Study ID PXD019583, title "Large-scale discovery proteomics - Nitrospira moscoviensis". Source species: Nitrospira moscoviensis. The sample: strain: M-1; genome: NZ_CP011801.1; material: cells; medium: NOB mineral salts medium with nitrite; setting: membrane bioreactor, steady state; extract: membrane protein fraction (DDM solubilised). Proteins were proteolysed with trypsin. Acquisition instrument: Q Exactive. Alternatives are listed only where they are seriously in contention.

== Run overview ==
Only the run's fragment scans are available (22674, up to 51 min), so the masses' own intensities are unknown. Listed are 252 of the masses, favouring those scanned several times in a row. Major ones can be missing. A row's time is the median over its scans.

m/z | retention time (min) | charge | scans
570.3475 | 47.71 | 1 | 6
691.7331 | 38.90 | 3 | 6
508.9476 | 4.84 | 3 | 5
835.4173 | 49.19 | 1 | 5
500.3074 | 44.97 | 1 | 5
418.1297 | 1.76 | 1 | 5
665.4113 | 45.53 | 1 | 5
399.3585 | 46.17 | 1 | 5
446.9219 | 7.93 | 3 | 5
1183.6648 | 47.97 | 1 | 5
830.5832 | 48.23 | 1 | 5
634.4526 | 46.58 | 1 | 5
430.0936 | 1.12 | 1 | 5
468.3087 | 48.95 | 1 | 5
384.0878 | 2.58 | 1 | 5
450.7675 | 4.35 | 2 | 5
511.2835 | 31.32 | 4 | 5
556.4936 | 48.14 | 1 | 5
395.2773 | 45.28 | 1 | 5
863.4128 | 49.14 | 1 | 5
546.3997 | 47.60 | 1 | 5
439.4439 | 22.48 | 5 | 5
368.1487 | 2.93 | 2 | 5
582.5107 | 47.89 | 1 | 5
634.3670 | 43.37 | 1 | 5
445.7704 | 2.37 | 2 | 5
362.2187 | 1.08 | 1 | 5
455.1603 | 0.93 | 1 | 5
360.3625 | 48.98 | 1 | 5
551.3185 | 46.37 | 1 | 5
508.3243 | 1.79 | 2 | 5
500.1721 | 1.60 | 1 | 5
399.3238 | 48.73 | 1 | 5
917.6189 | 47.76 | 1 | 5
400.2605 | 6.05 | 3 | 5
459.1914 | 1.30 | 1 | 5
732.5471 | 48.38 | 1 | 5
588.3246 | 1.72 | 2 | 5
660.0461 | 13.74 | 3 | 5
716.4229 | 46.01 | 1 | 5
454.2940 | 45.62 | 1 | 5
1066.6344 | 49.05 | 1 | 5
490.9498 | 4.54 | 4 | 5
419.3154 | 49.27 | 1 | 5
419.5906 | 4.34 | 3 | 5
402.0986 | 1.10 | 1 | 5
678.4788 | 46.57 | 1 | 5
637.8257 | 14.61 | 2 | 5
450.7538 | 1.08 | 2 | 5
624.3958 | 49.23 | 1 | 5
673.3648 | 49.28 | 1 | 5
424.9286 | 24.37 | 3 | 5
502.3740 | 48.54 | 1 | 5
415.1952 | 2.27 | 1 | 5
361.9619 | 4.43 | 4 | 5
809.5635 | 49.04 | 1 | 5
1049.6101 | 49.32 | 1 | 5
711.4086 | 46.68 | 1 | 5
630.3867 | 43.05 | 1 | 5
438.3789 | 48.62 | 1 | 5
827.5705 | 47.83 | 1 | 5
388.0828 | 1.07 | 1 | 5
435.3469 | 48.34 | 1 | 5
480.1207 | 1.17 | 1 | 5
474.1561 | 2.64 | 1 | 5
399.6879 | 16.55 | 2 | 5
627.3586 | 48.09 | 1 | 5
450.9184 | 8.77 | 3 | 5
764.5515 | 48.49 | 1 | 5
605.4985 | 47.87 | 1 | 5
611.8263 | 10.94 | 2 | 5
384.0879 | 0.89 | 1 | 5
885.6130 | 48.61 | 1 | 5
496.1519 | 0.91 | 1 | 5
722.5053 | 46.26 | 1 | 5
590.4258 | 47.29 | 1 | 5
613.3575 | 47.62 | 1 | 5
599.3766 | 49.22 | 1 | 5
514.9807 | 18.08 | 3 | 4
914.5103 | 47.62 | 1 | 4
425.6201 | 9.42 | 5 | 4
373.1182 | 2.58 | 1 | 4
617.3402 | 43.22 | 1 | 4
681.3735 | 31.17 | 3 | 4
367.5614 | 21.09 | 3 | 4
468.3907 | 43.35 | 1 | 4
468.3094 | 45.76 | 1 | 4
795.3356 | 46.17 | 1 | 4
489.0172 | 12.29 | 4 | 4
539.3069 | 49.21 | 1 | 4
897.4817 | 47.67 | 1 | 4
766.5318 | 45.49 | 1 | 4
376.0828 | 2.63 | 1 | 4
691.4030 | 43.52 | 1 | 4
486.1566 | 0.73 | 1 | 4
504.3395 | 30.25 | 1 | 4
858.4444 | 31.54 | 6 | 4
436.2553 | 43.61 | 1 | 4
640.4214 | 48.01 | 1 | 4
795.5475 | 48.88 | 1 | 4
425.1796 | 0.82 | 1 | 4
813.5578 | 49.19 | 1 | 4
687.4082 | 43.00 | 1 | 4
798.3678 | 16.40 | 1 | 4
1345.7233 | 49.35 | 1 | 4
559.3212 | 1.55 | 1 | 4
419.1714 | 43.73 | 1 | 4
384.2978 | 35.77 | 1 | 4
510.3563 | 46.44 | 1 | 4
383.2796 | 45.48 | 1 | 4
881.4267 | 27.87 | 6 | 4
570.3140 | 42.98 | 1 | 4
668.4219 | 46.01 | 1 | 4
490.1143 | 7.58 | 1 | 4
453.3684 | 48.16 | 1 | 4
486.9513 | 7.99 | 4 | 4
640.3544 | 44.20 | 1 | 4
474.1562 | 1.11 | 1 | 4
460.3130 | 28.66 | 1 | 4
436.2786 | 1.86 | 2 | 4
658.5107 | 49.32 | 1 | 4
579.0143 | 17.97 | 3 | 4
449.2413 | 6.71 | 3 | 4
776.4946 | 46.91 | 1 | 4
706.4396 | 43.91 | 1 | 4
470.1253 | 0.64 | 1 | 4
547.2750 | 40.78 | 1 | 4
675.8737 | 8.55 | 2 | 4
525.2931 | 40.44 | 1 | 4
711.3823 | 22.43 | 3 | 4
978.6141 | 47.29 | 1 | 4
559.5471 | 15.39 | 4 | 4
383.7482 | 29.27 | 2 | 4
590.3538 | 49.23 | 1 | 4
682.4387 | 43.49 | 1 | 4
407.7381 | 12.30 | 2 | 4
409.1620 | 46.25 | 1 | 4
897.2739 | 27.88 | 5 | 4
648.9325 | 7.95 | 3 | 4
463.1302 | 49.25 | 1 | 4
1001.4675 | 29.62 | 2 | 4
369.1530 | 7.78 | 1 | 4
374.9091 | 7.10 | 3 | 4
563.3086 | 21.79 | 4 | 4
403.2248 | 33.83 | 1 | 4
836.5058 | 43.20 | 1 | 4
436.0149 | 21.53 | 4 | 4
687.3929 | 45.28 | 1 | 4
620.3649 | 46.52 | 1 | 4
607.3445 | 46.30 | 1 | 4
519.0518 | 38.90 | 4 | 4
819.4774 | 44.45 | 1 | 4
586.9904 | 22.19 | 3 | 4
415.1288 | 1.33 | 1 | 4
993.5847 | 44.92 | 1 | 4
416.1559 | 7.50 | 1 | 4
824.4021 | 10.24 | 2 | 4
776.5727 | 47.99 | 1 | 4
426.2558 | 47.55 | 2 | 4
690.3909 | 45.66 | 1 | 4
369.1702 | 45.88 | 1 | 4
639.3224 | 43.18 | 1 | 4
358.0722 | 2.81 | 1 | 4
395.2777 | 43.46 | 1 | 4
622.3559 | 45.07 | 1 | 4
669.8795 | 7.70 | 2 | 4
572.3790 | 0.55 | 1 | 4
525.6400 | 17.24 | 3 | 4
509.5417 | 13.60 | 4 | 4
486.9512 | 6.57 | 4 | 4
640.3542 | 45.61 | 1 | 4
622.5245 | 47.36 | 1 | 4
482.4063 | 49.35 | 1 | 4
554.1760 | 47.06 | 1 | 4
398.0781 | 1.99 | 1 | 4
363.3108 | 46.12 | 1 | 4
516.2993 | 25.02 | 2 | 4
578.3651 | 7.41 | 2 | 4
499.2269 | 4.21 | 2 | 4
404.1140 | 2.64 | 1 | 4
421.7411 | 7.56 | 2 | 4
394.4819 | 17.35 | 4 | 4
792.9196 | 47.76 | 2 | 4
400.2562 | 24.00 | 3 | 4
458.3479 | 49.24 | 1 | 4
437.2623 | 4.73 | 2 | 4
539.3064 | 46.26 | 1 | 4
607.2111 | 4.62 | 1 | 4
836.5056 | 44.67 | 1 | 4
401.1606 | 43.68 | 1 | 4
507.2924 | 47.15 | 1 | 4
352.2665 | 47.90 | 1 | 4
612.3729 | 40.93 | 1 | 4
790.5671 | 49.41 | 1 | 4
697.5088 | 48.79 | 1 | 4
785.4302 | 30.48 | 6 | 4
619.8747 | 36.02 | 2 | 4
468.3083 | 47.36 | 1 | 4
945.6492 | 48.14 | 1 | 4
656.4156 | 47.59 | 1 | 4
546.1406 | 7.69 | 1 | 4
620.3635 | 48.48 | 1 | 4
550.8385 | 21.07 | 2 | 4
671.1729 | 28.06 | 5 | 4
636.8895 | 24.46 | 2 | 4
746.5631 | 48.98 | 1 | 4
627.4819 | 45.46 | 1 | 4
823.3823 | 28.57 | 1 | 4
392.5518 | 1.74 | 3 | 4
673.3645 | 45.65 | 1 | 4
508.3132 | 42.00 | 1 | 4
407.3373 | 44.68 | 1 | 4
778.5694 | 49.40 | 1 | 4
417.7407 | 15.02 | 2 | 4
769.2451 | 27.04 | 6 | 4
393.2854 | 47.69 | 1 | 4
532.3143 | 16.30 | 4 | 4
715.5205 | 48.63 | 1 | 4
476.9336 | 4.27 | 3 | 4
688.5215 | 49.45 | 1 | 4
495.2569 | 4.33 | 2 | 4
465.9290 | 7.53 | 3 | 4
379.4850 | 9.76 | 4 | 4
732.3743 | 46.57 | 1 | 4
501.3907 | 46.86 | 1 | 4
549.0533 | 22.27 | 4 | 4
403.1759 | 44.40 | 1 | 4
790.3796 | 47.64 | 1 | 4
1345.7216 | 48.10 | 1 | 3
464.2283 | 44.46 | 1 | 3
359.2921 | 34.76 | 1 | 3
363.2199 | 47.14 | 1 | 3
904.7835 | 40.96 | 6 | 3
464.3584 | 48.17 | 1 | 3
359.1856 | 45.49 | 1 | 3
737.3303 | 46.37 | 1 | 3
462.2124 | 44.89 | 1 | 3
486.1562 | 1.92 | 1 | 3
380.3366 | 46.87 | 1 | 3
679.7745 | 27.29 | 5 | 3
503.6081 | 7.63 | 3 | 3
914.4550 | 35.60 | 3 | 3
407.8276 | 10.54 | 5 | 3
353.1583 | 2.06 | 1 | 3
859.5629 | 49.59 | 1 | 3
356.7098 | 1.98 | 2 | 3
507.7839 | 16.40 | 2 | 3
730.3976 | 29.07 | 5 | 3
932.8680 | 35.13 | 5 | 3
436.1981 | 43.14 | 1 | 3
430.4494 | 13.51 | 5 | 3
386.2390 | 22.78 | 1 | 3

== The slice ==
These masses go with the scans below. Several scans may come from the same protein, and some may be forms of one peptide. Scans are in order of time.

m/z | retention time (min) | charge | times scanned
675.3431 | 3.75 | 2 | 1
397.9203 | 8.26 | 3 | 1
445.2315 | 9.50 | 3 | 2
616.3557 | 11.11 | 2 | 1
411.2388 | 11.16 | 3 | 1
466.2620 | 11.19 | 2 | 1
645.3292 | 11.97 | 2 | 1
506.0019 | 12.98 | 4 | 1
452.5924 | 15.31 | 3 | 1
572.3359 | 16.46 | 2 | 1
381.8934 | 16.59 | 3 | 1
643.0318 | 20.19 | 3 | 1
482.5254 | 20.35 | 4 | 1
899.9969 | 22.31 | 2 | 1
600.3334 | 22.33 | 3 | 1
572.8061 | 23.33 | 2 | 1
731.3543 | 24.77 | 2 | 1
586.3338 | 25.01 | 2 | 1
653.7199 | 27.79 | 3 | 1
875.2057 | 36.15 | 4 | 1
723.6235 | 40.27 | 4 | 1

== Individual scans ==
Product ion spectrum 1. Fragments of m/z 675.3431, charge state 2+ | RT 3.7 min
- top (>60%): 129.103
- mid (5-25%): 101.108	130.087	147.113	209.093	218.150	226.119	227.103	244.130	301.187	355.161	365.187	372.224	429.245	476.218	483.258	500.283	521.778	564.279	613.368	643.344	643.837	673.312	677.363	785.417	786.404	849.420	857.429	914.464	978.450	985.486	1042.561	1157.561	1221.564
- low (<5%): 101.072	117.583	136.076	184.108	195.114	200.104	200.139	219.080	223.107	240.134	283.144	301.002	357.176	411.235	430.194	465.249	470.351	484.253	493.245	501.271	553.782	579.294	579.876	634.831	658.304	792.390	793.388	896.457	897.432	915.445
Peptide call: KDKEGDIAQM[Oxidation]AK
Estimated confidence: 99%
Peak identities: 101.072 [imm. Q] | 101.108 [a1] | 129.103 [y1-18] | 130.087 [y1-17] | 147.113 [y1] | 200.104 [int. AQ] | 200.139 [y2-18] | 218.150 [y2] | 219.080 [int. M[Oxidation]A] | 226.119 [b2-18] | 227.103 [b2-17] | 244.130 [b2] | 301.187 [y3-64] | 357.176 [int. GDIA] | 365.187 [y3] | 372.224 [b3] | 429.245 [y4-64] | 430.194 [int. DKEG] | 476.218 [y4-17] | 483.258 [b4-18] | 484.253 [b9-18(2+)] | 493.245 [y4] | 500.283 [y5-64] | 501.271 [b4] | 521.778 [y10-64(2+)] | 553.782 [y10(2+)] | 564.279 [y5] | 613.368 [y6-64] | 643.344 [prec-64(2+)] | 673.312 [b6] | 677.363 [y6] | 785.417 [y8-64] | 786.404 [b7] | 792.390 [y7] | 849.420 [y8] | 857.429 [b8] | 914.464 [y9-64] | 978.450 [y9] | 985.486 [b9] | 1042.561 [y10-64] | 1221.564 [y11]

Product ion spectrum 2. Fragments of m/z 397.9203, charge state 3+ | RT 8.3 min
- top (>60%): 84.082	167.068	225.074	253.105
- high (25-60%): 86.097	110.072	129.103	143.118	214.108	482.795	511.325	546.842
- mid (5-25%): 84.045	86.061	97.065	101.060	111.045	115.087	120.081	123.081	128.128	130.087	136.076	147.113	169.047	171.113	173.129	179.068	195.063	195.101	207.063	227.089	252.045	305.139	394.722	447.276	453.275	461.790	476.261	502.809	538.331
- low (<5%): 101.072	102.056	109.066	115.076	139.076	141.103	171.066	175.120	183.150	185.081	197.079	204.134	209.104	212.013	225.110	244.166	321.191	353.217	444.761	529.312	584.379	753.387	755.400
Peptide call: VAVGHRVRLGK
Estimated confidence: 85%
Peak identities: 84.082 [imm. K-17] | 86.097 [imm. L/I] | 110.072 [imm. H] | 129.103 [y1-18] | 130.087 [y1-17] | 143.118 [a2] | 147.113 [y1] | 171.113 [b2] | 204.134 [y2] | 453.275 [y8-17(2+)] | 461.790 [y8(2+)] | 502.809 [y9-17(2+)] | 511.325 [y9(2+)] | 538.331 [y10-17(2+)] | 546.842 [y10(2+)]

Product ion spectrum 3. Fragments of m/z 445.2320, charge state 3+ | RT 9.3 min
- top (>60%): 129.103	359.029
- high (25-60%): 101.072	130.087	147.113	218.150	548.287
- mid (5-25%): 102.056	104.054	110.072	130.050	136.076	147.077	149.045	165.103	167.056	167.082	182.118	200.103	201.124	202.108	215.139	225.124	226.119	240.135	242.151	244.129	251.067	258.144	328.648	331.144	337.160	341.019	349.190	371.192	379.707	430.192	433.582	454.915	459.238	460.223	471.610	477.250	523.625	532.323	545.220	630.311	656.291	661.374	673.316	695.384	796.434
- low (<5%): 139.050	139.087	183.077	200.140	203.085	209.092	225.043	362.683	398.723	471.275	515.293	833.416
Against scan 1, this peptide measures about 16.00 Da lighter. Recurring here: that scan's b2, b6, y1 and y2. Moved by the same mass: scan 1's y3 to 349.190, y4 to 477.250, y5 to 548.287, y6 to 661.374, y8 to 833.416.
Peptide call: KDKEGDIAQMAK
Estimated confidence: 99%
Peak identities: 101.072 [imm. Q] | 102.056 [imm. E] | 104.054 [imm. M] | 129.103 [y1-18] | 130.087 [y1-17] | 147.113 [y1] | 200.140 [y2-18] | 201.124 [y2-17] | 218.150 [y2] | 226.119 [b2-18] | 244.129 [b2] | 328.648 [b6-17(2+)] | 331.144 [int. AQM] | 337.160 [b6(2+)] | 349.190 [y3] | 430.192 [int. DKEG] | 459.238 [y4-18] | 460.223 [y4-17] | 477.250 [y4] | 548.287 [y5] | 656.291 [b6-17] | 661.374 [y6] | 673.316 [b6] | 833.416 [y8]

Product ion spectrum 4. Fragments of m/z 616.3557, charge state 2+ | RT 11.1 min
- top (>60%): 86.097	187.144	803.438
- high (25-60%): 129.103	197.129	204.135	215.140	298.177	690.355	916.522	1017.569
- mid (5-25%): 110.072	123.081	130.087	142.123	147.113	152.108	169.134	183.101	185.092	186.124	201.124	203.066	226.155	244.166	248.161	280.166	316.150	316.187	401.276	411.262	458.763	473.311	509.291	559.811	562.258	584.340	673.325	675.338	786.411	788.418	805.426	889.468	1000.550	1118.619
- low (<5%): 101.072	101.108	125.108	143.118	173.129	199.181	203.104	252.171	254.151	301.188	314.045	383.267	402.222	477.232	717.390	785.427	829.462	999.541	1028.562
Peptide call: LTTIIGRSGEGK
Estimated confidence: 99%
Peak identities: 86.097 [imm. L/I] | 101.108 [imm. K] | 129.103 [y1-18] | 130.087 [y1-17] | 147.113 [y1] | 185.092 [int. TT-18] | 186.124 [y2-18] | 187.144 [a2] | 197.129 [b2-18] | 203.104 [int. TT] | 204.135 [y2] | 215.140 [b2] | 298.177 [b3-18] | 316.150 [y3-17] | 316.187 [b3] | 402.222 [y8(2+)] | 411.262 [b4-18] | 458.763 [y9(2+)] | 477.232 [y5] | 509.291 [y10(2+)] | 559.811 [y11(2+)] | 673.325 [y7-17] | 690.355 [y7] | 785.427 [y8-18] | 786.411 [y8-17] | 803.438 [y8] | 916.522 [y9] | 1000.550 [y10-17] | 1017.569 [y10] | 1118.619 [y11]

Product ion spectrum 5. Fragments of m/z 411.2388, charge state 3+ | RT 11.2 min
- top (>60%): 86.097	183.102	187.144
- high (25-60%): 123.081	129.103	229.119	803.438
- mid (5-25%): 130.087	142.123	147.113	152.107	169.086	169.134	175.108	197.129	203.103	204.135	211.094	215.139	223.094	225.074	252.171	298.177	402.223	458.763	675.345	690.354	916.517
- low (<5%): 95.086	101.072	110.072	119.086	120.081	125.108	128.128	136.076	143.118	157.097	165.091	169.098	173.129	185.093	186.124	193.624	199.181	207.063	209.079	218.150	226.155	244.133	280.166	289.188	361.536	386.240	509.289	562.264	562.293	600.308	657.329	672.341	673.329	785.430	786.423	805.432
Same neutral mass as scan 4, at another charge and at about the same time. Shared peaks include scan 4's y1, y2, y7, y8, y8(2+), y9, y9(2+) and y10(2+).
Peptide call: LTTIIGRSGEGK
Estimated confidence: 99%
Peak identities: 86.097 [imm. L/I] | 129.103 [y1-18] | 130.087 [y1-17] | 147.113 [y1] | 175.108 [int. TT-28] | 185.093 [int. TT-18] | 186.124 [y2-18] | 187.144 [a2] | 197.129 [b2-18] | 203.103 [int. TT] | 204.135 [y2] | 215.139 [b2] | 298.177 [b3-18] | 402.223 [y8(2+)] | 458.763 [y9(2+)] | 509.289 [y10(2+)] | 672.341 [y7-18] | 673.329 [y7-17] | 690.354 [y7] | 785.430 [y8-18] | 803.438 [y8] | 916.517 [y9]

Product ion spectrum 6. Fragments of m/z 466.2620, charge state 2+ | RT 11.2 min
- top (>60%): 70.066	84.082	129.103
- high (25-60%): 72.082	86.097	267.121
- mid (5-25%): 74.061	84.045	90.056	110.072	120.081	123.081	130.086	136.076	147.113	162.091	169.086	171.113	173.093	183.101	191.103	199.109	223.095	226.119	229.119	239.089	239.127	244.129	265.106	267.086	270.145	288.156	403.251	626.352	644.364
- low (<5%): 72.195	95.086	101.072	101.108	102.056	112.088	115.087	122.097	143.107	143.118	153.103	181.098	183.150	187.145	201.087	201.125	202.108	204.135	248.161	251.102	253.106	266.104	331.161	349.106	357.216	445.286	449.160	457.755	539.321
Peptide call: KDIVTSPTA
Estimated confidence: 70%
Peak identities: 70.066 [imm. P] | 72.082 [imm. V] | 74.061 [imm. T] | 84.082 [imm. K-17] | 86.097 [imm. L/I] | 90.056 [y1] | 101.108 [a1] | 173.093 [y2-18] | 191.103 [y2] | 226.119 [b2-18] | 244.129 [b2] | 270.145 [y3-18] | 288.156 [y3] | 357.216 [b3] | 539.321 [b5-18] | 626.352 [b6-18] | 644.364 [b6]

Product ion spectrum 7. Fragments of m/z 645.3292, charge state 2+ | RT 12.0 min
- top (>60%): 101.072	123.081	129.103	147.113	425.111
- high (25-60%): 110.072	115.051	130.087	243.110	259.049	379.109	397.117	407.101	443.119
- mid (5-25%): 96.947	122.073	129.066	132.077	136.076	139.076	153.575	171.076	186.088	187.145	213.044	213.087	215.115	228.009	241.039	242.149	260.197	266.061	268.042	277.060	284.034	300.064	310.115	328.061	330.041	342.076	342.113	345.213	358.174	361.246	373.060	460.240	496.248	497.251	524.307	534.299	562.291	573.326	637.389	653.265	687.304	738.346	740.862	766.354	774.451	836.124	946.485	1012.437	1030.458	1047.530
Peptide call: GGQTGDHLYTIK
Estimated confidence: 99%
Peak identities: 101.072 [imm. Q] | 110.072 [imm. H] | 115.051 [b2] | 129.103 [y1-18] | 130.087 [y1-17] | 136.076 [imm. Y] | 147.113 [y1] | 215.115 [a3] | 243.110 [b3] | 260.197 [y2] | 310.115 [int. GDH] | 361.246 [y3] | 524.307 [y4] | 637.389 [y5] | 653.265 [b7] | 766.354 [b8] | 774.451 [y6] | 946.485 [y8] | 1012.437 [b10-18] | 1030.458 [b10]

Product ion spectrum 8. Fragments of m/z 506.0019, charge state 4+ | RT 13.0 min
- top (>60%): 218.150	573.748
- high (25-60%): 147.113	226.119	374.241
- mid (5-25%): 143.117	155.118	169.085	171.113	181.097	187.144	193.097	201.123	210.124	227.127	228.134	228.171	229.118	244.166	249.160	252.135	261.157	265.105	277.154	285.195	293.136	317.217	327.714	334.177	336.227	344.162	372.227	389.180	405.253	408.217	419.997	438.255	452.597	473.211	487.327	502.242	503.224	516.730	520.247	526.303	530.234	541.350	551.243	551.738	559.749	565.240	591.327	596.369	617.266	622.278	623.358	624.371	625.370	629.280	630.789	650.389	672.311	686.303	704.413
Peptide call: unidentified

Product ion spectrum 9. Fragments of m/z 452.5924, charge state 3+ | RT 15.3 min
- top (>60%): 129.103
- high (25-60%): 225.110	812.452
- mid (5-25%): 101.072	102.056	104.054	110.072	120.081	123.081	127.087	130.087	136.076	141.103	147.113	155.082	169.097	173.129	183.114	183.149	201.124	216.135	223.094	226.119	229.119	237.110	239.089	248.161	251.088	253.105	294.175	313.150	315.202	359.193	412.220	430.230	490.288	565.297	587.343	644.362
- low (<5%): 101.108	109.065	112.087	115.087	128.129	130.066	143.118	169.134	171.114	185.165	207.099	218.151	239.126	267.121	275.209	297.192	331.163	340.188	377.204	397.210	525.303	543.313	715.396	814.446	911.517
Peptide call: LDSKVPAGPLETK via the M+1 peak
Estimated confidence: 99%
Peak identities: 101.108 [imm. K] | 102.056 [imm. E] | 129.103 [y1-18] | 130.087 [y1-17] | 147.113 [y1] | 201.124 [a2] | 226.119 [int. PAG] | 229.119 [b2] | 248.161 [y2] | 294.175 [y5(2+)] | 297.192 [int. SKV-18] | 313.150 [int. DSK-18] | 315.202 [int. SKV] | 331.163 [int. DSK] | 340.188 [int. PLE] | 359.193 [y3-18] | 377.204 [y3] | 397.210 [int. GPLE] | 430.230 [int. DSKV] | 490.288 [y4] | 525.303 [b5-18] | 543.313 [b5] | 565.297 [int. PAGPLE] | 587.343 [y5] | 644.362 [y6] | 715.396 [y7] | 812.452 [y8] | 911.517 [y9]

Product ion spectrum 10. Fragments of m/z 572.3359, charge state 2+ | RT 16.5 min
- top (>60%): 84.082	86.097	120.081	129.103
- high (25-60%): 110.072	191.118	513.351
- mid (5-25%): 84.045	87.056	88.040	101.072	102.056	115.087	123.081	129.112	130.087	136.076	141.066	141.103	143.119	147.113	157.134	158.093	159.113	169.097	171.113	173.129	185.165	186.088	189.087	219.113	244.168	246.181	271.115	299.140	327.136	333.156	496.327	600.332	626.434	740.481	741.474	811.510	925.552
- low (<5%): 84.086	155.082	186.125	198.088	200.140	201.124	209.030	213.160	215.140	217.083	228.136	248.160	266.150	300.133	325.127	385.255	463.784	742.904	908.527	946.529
Peptide call: FANANIPRLK
Estimated confidence: 99%
Peak identities: 84.082 [imm. K-17] | 86.097 [imm. L/I] | 87.056 [imm. N] | 120.081 [imm. F] | 129.103 [y1-18] | 129.112 [imm. R] | 130.087 [y1-17] | 147.113 [y1] | 158.093 [int. AN-28] | 186.088 [int. AN] | 191.118 [a2] | 200.140 [int. NI-28] | 219.113 [b2] | 228.136 [int. NI] | 333.156 [b3] | 496.327 [y4-17] | 513.351 [y4] | 626.434 [y5] | 740.481 [y6] | 811.510 [y7] | 908.527 [y8-17] | 925.552 [y8]

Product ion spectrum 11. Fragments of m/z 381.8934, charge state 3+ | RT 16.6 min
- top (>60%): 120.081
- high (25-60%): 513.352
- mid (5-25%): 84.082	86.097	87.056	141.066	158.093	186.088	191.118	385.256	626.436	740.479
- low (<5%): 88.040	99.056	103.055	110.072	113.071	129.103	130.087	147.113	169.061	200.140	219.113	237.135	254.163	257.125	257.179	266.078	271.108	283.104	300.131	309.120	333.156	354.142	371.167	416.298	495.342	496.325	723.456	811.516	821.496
The same neutral mass as scan 10, in a different charge state and at about the same time. Recurring here: scan 10's b2, b3, y1, y4, y5, y6 and y7.
Peptide call: FANANIPRLK
Estimated confidence: 99%
Peak identities: 84.082 [imm. K-17] | 86.097 [imm. L/I] | 87.056 [imm. N] | 120.081 [imm. F] | 129.103 [y1-18] | 130.087 [y1-17] | 147.113 [y1] | 158.093 [int. AN-28] | 186.088 [int. AN] | 191.118 [a2] | 200.140 [y3-17(2+)] | 219.113 [b2] | 254.163 [int. PR] | 257.125 [int. ANA] | 257.179 [y4(2+)] | 300.131 [int. NAN] | 333.156 [b3] | 371.167 [int. ANAN] | 416.298 [y3] | 495.342 [y4-18] | 496.325 [y4-17] | 513.352 [y4] | 626.436 [y5] | 723.456 [y6-17] | 740.479 [y6] | 811.516 [y7]

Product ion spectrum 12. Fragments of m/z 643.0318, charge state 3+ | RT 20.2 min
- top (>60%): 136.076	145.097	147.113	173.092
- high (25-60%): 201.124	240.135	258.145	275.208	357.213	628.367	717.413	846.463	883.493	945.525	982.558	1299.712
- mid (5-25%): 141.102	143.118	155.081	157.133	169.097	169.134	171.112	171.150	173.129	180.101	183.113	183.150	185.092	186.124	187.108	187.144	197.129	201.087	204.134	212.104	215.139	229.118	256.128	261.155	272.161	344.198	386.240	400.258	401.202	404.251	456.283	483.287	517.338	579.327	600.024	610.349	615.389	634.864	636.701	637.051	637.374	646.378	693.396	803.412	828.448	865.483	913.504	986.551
Peptide call: TAVEKVPGTVVEAELEKK
Estimated confidence: 99%
Peak identities: 143.118 [int. AV-28] | 145.097 [a2] | 147.113 [y1] | 155.081 [b2-18] | 169.134 [int. VP-28] | 171.112 [int. AV] | 173.092 [b2] | 173.129 [int. TV-28] | 183.113 [int. TV-18] | 197.129 [int. VP] | 201.087 [int. EA] | 201.124 [int. TV] | 229.118 [int. VE] | 240.135 [int. EK-18] | 256.128 [int. PGT] | 258.145 [int. EK] | 272.161 [b3] | 275.208 [y2] | 357.213 [int. VEK] | 386.240 [y3-18] | 401.202 [b4] | 404.251 [y3] | 456.283 [int. VEKV] | 517.338 [y4] | 628.367 [b6] | 646.378 [y5] | 717.413 [y6] | 846.463 [y7] | 865.483 [b9-18] | 883.493 [b9] | 945.525 [y8] | 982.558 [b10] | 1299.712 [y12]

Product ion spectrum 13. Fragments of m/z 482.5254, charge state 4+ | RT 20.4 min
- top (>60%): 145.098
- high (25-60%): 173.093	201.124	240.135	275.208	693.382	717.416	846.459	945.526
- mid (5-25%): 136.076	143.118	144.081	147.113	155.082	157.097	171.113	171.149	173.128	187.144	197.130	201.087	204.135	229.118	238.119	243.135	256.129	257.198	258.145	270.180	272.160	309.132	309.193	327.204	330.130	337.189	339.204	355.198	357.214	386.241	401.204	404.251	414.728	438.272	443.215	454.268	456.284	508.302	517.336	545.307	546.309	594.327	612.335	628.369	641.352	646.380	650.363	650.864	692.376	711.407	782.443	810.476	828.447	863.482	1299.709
Same neutral mass as scan 12, at another charge and at about the same time. The peaks in common include that scan's y2, y3, y4, y5, y6, y7, y8 and y12.
Peptide call: TAVEKVPGTVVEAELEKK
Estimated confidence: 99%
Peak identities: 143.118 [int. AV-28] | 145.098 [a2] | 147.113 [y1] | 155.082 [b2-18] | 171.113 [int. AV] | 173.093 [b2] | 173.128 [int. TV-28] | 197.130 [int. VP] | 201.087 [int. EA] | 201.124 [int. TV] | 229.118 [int. VE] | 238.119 [int. PGT-18] | 240.135 [int. EK-18] | 243.135 [int. EL] | 256.129 [int. PGT] | 257.198 [y2-18] | 258.145 [int. EK] | 272.160 [b3] | 275.208 [y2] | 330.130 [int. EAE] | 339.204 [int. VEK-18] | 355.198 [int. VPGT] | 357.214 [int. VEK] | 386.241 [y3-18] | 401.204 [b4] | 404.251 [y3] | 414.728 [y7-18(2+)] | 443.215 [int. EAEL] | 454.268 [int. EKVP] | 456.284 [int. VEKV] | 517.336 [y4] | 594.327 [b17(3+)] | 628.369 [b6] | 641.352 [b13(2+)] | 646.380 [y5] | 650.363 [y12(2+)] | 650.864 [y12(2+) isotope] | 717.416 [y6] | 782.443 [b8] | 828.447 [y7-18] | 846.459 [y7] | 945.526 [y8] | 1299.709 [y12]

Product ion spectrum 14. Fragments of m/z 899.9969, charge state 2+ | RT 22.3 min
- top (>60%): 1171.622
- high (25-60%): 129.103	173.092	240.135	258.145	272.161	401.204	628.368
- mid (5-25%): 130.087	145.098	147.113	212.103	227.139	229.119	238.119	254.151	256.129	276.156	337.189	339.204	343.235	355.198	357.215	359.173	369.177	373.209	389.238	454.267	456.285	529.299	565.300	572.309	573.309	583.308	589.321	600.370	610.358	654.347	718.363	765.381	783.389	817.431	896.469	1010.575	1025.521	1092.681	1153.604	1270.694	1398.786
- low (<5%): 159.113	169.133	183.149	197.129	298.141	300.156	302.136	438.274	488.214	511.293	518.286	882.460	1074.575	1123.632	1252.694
Compared with scan 13, this peptide measures about 128.09 Da lighter. The peaks in common include scan 13's b2, b3, b4, b6 and y1. Shifted by that mass: that scan's y3 to 276.156 (y2 here), y4 to 389.238 (y3 here), y5 to 518.286 (y4 here), y6 to 589.321 (y5 here), y7 to 718.363 (y6 here).
Peptide call: TAVEKVPGTVVEAELEK
Estimated confidence: 99%
Peak identities: 129.103 [y1-18] | 130.087 [y1-17] | 145.098 [a2] | 147.113 [y1] | 169.133 [int. VP-28] | 173.092 [b2] | 197.129 [int. VP] | 229.119 [int. VE] | 238.119 [int. PGT-18] | 254.151 [b3-18] | 256.129 [int. PGT] | 258.145 [y2-18] | 272.161 [b3] | 276.156 [y2] | 300.156 [int. AVE] | 339.204 [int. VEK-18] | 355.198 [int. VPGT] | 357.215 [int. VEK] | 373.209 [a4] | 389.238 [y3] | 401.204 [b4] | 454.267 [int. EKVP] | 456.285 [int. VEKV] | 511.293 [b5-18] | 518.286 [y4] | 529.299 [b5] | 583.308 [int. PGTVVE] | 589.321 [y5] | 600.370 [a6] | 610.358 [b6-18] | 628.368 [b6] | 718.363 [y6] | 817.431 [y7] | 1074.575 [y10] | 1153.604 [y11-18] | 1171.622 [y11] | 1270.694 [y12] | 1398.786 [y13]

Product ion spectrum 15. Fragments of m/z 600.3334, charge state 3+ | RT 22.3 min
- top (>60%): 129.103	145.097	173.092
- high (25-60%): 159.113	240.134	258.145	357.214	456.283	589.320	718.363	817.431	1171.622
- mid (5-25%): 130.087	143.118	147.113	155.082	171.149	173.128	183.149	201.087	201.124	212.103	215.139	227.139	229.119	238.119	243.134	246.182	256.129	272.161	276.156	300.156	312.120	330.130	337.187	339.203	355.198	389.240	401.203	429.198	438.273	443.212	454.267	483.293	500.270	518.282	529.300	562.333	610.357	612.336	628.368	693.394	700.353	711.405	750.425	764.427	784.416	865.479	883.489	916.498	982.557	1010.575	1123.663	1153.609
Same neutral mass as scan 14, in a different charge state and at about the same time. The peaks in common include that scan's y1, y2, y3, y4, y5, y6, y7 and y11.
Peptide call: TAVEKVPGTVVEAELEK
Estimated confidence: 99%
Peak identities: 129.103 [y1-18] | 130.087 [y1-17] | 145.097 [a2] | 147.113 [y1] | 155.082 [b2-18] | 173.092 [b2] | 173.128 [int. TV-28] | 201.087 [int. EA] | 201.124 [int. TV] | 215.139 [int. EL-28] | 229.119 [int. VE] | 238.119 [int. PGT-18] | 243.134 [int. EL] | 256.129 [int. PGT] | 258.145 [y2-18] | 272.161 [b3] | 276.156 [y2] | 300.156 [int. AVE] | 312.120 [int. EAE-18] | 330.130 [int. EAE] | 339.203 [int. VEK-18] | 355.198 [int. VPGT] | 357.214 [int. VEK] | 389.240 [y3] | 401.203 [b4] | 429.198 [int. VEAE] | 443.212 [int. EAEL] | 454.267 [int. EKVP] | 456.283 [int. VEKV] | 500.270 [y4-18] | 518.282 [y4] | 529.300 [b5] | 589.320 [y5] | 610.357 [b6-18] | 628.368 [b6] | 700.353 [y6-18] | 718.363 [y6] | 817.431 [y7] | 865.479 [b9-18] | 883.489 [b9] | 916.498 [y8] | 982.557 [b10] | 1153.609 [y11-18] | 1171.622 [y11]

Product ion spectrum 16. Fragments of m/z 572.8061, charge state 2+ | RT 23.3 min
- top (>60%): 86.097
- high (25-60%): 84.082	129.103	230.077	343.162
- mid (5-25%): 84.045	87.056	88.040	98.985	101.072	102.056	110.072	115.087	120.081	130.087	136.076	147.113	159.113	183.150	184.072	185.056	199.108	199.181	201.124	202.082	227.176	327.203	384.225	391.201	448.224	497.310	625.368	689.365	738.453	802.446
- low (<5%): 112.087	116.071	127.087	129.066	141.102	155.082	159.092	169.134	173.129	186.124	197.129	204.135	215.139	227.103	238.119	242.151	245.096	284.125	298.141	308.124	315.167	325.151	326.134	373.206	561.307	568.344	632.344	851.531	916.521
Peptide call: NDLLGALGPM[Oxidation]K
Estimated confidence: 99%
Peak identities: 84.082 [imm. K-17] | 86.097 [imm. L/I] | 87.056 [a1] | 88.040 [imm. D] | 101.072 [int. GA-28] | 127.087 [int. GP-28] | 129.066 [int. GA] | 129.103 [y1-18] | 130.087 [y1-17] | 147.113 [y1] | 155.082 [int. GP] | 199.181 [int. LL-28] | 202.082 [a2] | 227.176 [int. LL] | 230.077 [b2] | 242.151 [int. LGA] | 245.096 [int. PM[Oxidation]] | 315.167 [a3] | 325.151 [b3-18] | 326.134 [b3-17] | 327.203 [y3-64] | 343.162 [b3] | 384.225 [y4-64] | 391.201 [y3] | 448.224 [y4] | 497.310 [y5-64] | 561.307 [y5] | 568.344 [y6-64] | 625.368 [y7-64] | 632.344 [y6] | 689.365 [y7] | 738.453 [y8-64] | 802.446 [y8] | 851.531 [y9-64]

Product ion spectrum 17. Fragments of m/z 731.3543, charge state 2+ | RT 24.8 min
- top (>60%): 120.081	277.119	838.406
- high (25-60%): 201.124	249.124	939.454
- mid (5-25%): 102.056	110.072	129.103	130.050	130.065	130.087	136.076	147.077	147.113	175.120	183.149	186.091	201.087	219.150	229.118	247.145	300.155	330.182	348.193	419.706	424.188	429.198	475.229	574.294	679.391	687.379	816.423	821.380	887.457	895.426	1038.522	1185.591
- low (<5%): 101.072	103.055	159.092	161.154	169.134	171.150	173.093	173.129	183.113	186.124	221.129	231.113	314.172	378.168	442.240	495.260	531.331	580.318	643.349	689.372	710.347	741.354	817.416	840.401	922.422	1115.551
Peptide call: FEFVTPSTRSYQ
Estimated confidence: 99%
Peak identities: 101.072 [imm. Q] | 102.056 [imm. E] | 120.081 [imm. F] | 130.050 [y1-17] | 136.076 [imm. Y] | 147.077 [y1] | 173.129 [int. VT-28] | 183.113 [int. VT-18] | 201.124 [int. VT] | 219.150 [int. FV-28] | 247.145 [int. FV] | 249.124 [a2] | 277.119 [b2] | 330.182 [int. FVT-18] | 348.193 [int. FVT] | 419.706 [y7(2+)] | 424.188 [b3] | 442.240 [int. PSTR] | 741.354 [y6] | 821.380 [y7-17] | 838.406 [y7] | 922.422 [y8-17] | 939.454 [y8] | 1038.522 [y9] | 1185.591 [y10]

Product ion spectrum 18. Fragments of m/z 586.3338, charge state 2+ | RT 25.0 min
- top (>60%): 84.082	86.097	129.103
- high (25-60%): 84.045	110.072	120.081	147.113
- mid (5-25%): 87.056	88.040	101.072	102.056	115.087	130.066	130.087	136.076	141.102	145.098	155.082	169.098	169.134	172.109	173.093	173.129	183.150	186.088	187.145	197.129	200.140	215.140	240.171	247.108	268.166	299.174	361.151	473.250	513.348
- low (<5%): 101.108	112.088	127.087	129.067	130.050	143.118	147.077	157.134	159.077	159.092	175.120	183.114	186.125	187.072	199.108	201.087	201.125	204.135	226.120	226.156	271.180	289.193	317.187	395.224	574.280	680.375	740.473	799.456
Peptide call: [Formyl]-FANANIPRLK
Estimated confidence: 45%
Peak identities: 84.082 [imm. K-17] | 86.097 [imm. L/I] | 87.056 [imm. N] | 101.108 [imm. K] | 112.088 [imm. R-17] | 120.081 [imm. F] | 129.103 [y1-18] | 130.087 [y1-17] | 147.113 [y1] | 247.108 [b2] | 299.174 [int. ANI] | 361.151 [b3] | 513.348 [y4] | 740.473 [y6]

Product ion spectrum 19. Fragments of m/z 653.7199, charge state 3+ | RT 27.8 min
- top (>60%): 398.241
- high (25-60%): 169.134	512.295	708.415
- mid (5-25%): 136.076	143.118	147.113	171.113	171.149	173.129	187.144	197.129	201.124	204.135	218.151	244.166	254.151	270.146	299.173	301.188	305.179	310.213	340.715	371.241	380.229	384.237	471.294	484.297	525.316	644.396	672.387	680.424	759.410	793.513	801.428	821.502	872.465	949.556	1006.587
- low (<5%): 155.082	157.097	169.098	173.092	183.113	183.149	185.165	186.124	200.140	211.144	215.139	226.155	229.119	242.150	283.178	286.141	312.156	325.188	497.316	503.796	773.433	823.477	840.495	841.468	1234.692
Peptide call: RLGGQPVLQGIDLTIPPGK
Estimated confidence: 99%
Peak identities: 143.118 [int. LG-28] | 147.113 [y1] | 155.082 [int. PG] | 169.134 [int. PV-28] | 171.113 [int. LG] | 183.149 [int. IP-28] | 186.124 [y2-18] | 187.144 [int. LT-28] | 197.129 [int. PV] | 201.124 [int. ID-28] | 204.135 [y2] | 211.144 [int. IP] | 215.139 [int. LT] | 229.119 [int. ID] | 242.150 [int. LQ] | 283.178 [y3-18] | 286.141 [int. GID] | 299.173 [int. LQG] | 301.188 [y3] | 305.179 [b6(2+)] | 310.213 [int. PVL] | 325.188 [int. QPV] | 380.229 [y4-18] | 384.237 [b4] | 398.241 [y4] | 484.297 [a5] | 503.796 [b10(2+)] | 512.295 [b5] | 680.424 [a7] | 708.415 [b7] | 821.502 [b8] | 949.556 [b9] | 1006.587 [b10] | 1234.692 [b12]

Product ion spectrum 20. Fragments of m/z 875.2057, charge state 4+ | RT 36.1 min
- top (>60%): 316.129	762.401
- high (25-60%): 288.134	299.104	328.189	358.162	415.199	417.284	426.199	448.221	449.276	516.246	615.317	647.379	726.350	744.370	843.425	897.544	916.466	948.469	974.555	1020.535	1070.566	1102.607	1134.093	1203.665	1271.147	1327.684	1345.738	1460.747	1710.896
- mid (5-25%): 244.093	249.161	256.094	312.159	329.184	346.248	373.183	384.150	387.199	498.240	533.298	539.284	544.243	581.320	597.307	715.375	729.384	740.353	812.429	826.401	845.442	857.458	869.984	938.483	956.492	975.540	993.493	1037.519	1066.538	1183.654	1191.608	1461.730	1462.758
Peptide call: TVWEVEVLGTDGAVTEVHIDAATGAVIDTEAKAK via the M+2 peak
Estimated confidence: 99%
Peak identities: 244.093 [int. DGA] | 288.134 [int. WE-28] | 316.129 [int. WE] | 328.189 [int. VEV] | 329.184 [int. EAK] | 346.248 [y3] | 358.162 [int. EVE] | 373.183 [y7-17(2+)] | 387.199 [b3] | 415.199 [int. VWE] | 417.284 [y4] | 498.240 [b4-18] | 516.246 [b4] | 544.243 [int. WEVE] | 597.307 [b5-18] | 615.317 [b5] | 647.379 [y6] | 726.350 [b6-18] | 744.370 [b6] | 762.401 [y7] | 843.425 [b7] | 857.458 [y8-18] | 938.483 [b8-18] | 956.492 [b8] | 974.555 [y9] | 1020.535 [y20(2+)] | 1102.607 [y11] | 1134.093 [y23(2+)] | 1191.608 [y24(2+)] | 1203.665 [y12] | 1345.738 [y14] | 1460.747 [y15] | 1710.896 [y17]

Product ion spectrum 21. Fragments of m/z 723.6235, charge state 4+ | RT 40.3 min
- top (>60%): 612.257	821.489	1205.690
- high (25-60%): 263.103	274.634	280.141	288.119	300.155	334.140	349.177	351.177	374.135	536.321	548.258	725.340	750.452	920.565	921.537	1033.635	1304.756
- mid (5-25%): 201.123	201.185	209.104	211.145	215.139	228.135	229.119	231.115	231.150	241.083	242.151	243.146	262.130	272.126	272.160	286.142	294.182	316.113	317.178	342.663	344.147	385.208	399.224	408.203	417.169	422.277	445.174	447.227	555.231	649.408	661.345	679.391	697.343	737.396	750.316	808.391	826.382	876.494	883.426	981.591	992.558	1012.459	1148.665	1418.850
Peptide call: AAHAGM[Oxidation]GITGEEFDALVGDLVATLNKFK
Estimated confidence: 99%
Peak identities: 201.123 [int. DL-28] | 209.104 [int. AH] | 215.139 [int. IT] | 228.135 [int. LN] | 229.119 [int. DL] | 243.146 [int. NK] | 262.130 [b3-18] | 263.103 [int. FD] | 272.126 [int. VGD] | 272.160 [int. GIT] | 280.141 [b3] | 286.142 [int. GDL] | 288.119 [int. TGE] | 294.182 [y2] | 300.155 [int. DAL] | 316.113 [int. GEE] | 334.140 [int. FDA] | 351.177 [b4] | 385.208 [int. LVGD] | 399.224 [int. DALV] | 408.203 [b5] | 422.277 [y3] | 447.227 [int. FDAL] | 536.321 [y4] | 548.258 [b7-64] | 555.231 [b6] | 612.257 [b7] | 649.408 [y5] | 661.345 [b8-64] | 697.343 [a8] | 725.340 [b8] | 750.452 [y6] | 808.391 [b9-18] | 821.489 [y7] | 826.382 [b9] | 883.426 [b10] | 920.565 [y8] | 1012.459 [b11] | 1033.635 [y9] | 1148.665 [y10] | 1205.690 [y11] | 1304.756 [y12]

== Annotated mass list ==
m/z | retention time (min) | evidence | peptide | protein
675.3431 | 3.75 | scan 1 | KDKEGDIAQM[Oxidation]AK | PepSY domain-containing protein (A0A0K2GGR9)
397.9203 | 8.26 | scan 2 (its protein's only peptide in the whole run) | VAVGHRVRLGK | Putative Heavy metal efflux pump, CzcA family, Acriflavine resistance protein B (A0A0K2GCY9) (rests on one peptide)
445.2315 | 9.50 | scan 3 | KDKEGDIAQMAK | PepSY domain-containing protein (A0A0K2GGR9)
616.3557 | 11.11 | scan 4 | LTTIIGRSGEGK | yrbF
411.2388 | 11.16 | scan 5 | LTTIIGRSGEGK | yrbF
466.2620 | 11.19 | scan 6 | KDIVTSPTA (uncertain) | Hemoglobin-like protein HbN (Modular protein) (Modular protein) (A0A0K2GHS1) (or a close relative), if the peptide is right
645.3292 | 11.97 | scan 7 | GGQTGDHLYTIK | dnaJ
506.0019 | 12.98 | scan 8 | unassigned | -
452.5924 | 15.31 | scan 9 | LDSKVPAGPLETK via the M+1 peak | sdhA
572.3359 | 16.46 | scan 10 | FANANIPRLK | Hemoglobin-like protein HbN (Modular protein) (Modular protein) (A0A0K2GHS1) (or a close relative)
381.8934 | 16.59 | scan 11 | FANANIPRLK | Hemoglobin-like protein HbN (Modular protein) (Modular protein) (A0A0K2GHS1) (or a close relative)
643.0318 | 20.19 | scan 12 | TAVEKVPGTVVEAELEKK | PepSY domain-containing protein (A0A0K2GGR9)
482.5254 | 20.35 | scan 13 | TAVEKVPGTVVEAELEKK | PepSY domain-containing protein (A0A0K2GGR9)
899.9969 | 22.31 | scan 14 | TAVEKVPGTVVEAELEK | PepSY domain-containing protein (A0A0K2GGR9)
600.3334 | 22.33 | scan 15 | TAVEKVPGTVVEAELEK | PepSY domain-containing protein (A0A0K2GGR9)
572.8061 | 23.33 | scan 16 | NDLLGALGPM[Oxidation]K | Hemoglobin-like protein HbN (Modular protein) (Modular protein) (A0A0K2GHS1) (or a close relative)
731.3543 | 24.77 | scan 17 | FEFVTPSTRSYQ | sdhA
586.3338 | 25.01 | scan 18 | [Formyl]-FANANIPRLK (only a guess) | Hemoglobin-like protein HbN (Modular protein) (Modular protein) (A0A0K2GHS1) (or a close relative), if the peptide is right
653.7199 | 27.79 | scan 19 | RLGGQPVLQGIDLTIPPGK | yrbF
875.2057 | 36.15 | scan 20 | TVWEVEVLGTDGAVTEVHIDAATGAVIDTEAKAK via the M+2 peak | PepSY domain-containing protein (A0A0K2GGR9)
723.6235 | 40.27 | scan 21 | AAHAGM[Oxidation]GITGEEFDALVGDLVATLNKFK | Hemoglobin-like protein HbN (Modular protein) (Modular protein) (A0A0K2GHS1) (or a close relative)

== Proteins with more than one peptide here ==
- Scans 1, 3, 12, 13, 14, 15 and 20: 4 peptides of PepSY domain-containing protein (NITMOv2_3764, A0A0K2GGR9). These scans cover residues 28-39, 51-68 and 72-105 of its 117 residues.
- Scans 4, 5 and 19: 2 peptides of Toluene transporter subunit: ATP-binding component of ABC superfamily (yrbF, A0A0K2G874). These scans cover residues 10-40 of its 252 residues.
- Scans 9 and 17: 2 peptides of succinate dehydrogenase (sdhA, A0A0K2GJI6). These scans cover residues 3-15 and 625-636 of its 636 residues.
- Scans 10, 11, 16 and 21: 3 peptides of Hemoglobin-like protein HbN (Modular protein) (Modular protein) (NITMOv2_4131, A0A0K2GHS1). These scans cover residues 68-77, 101-128 and 135-145 of its 306 residues. Scans 6 and 18 may belong here too.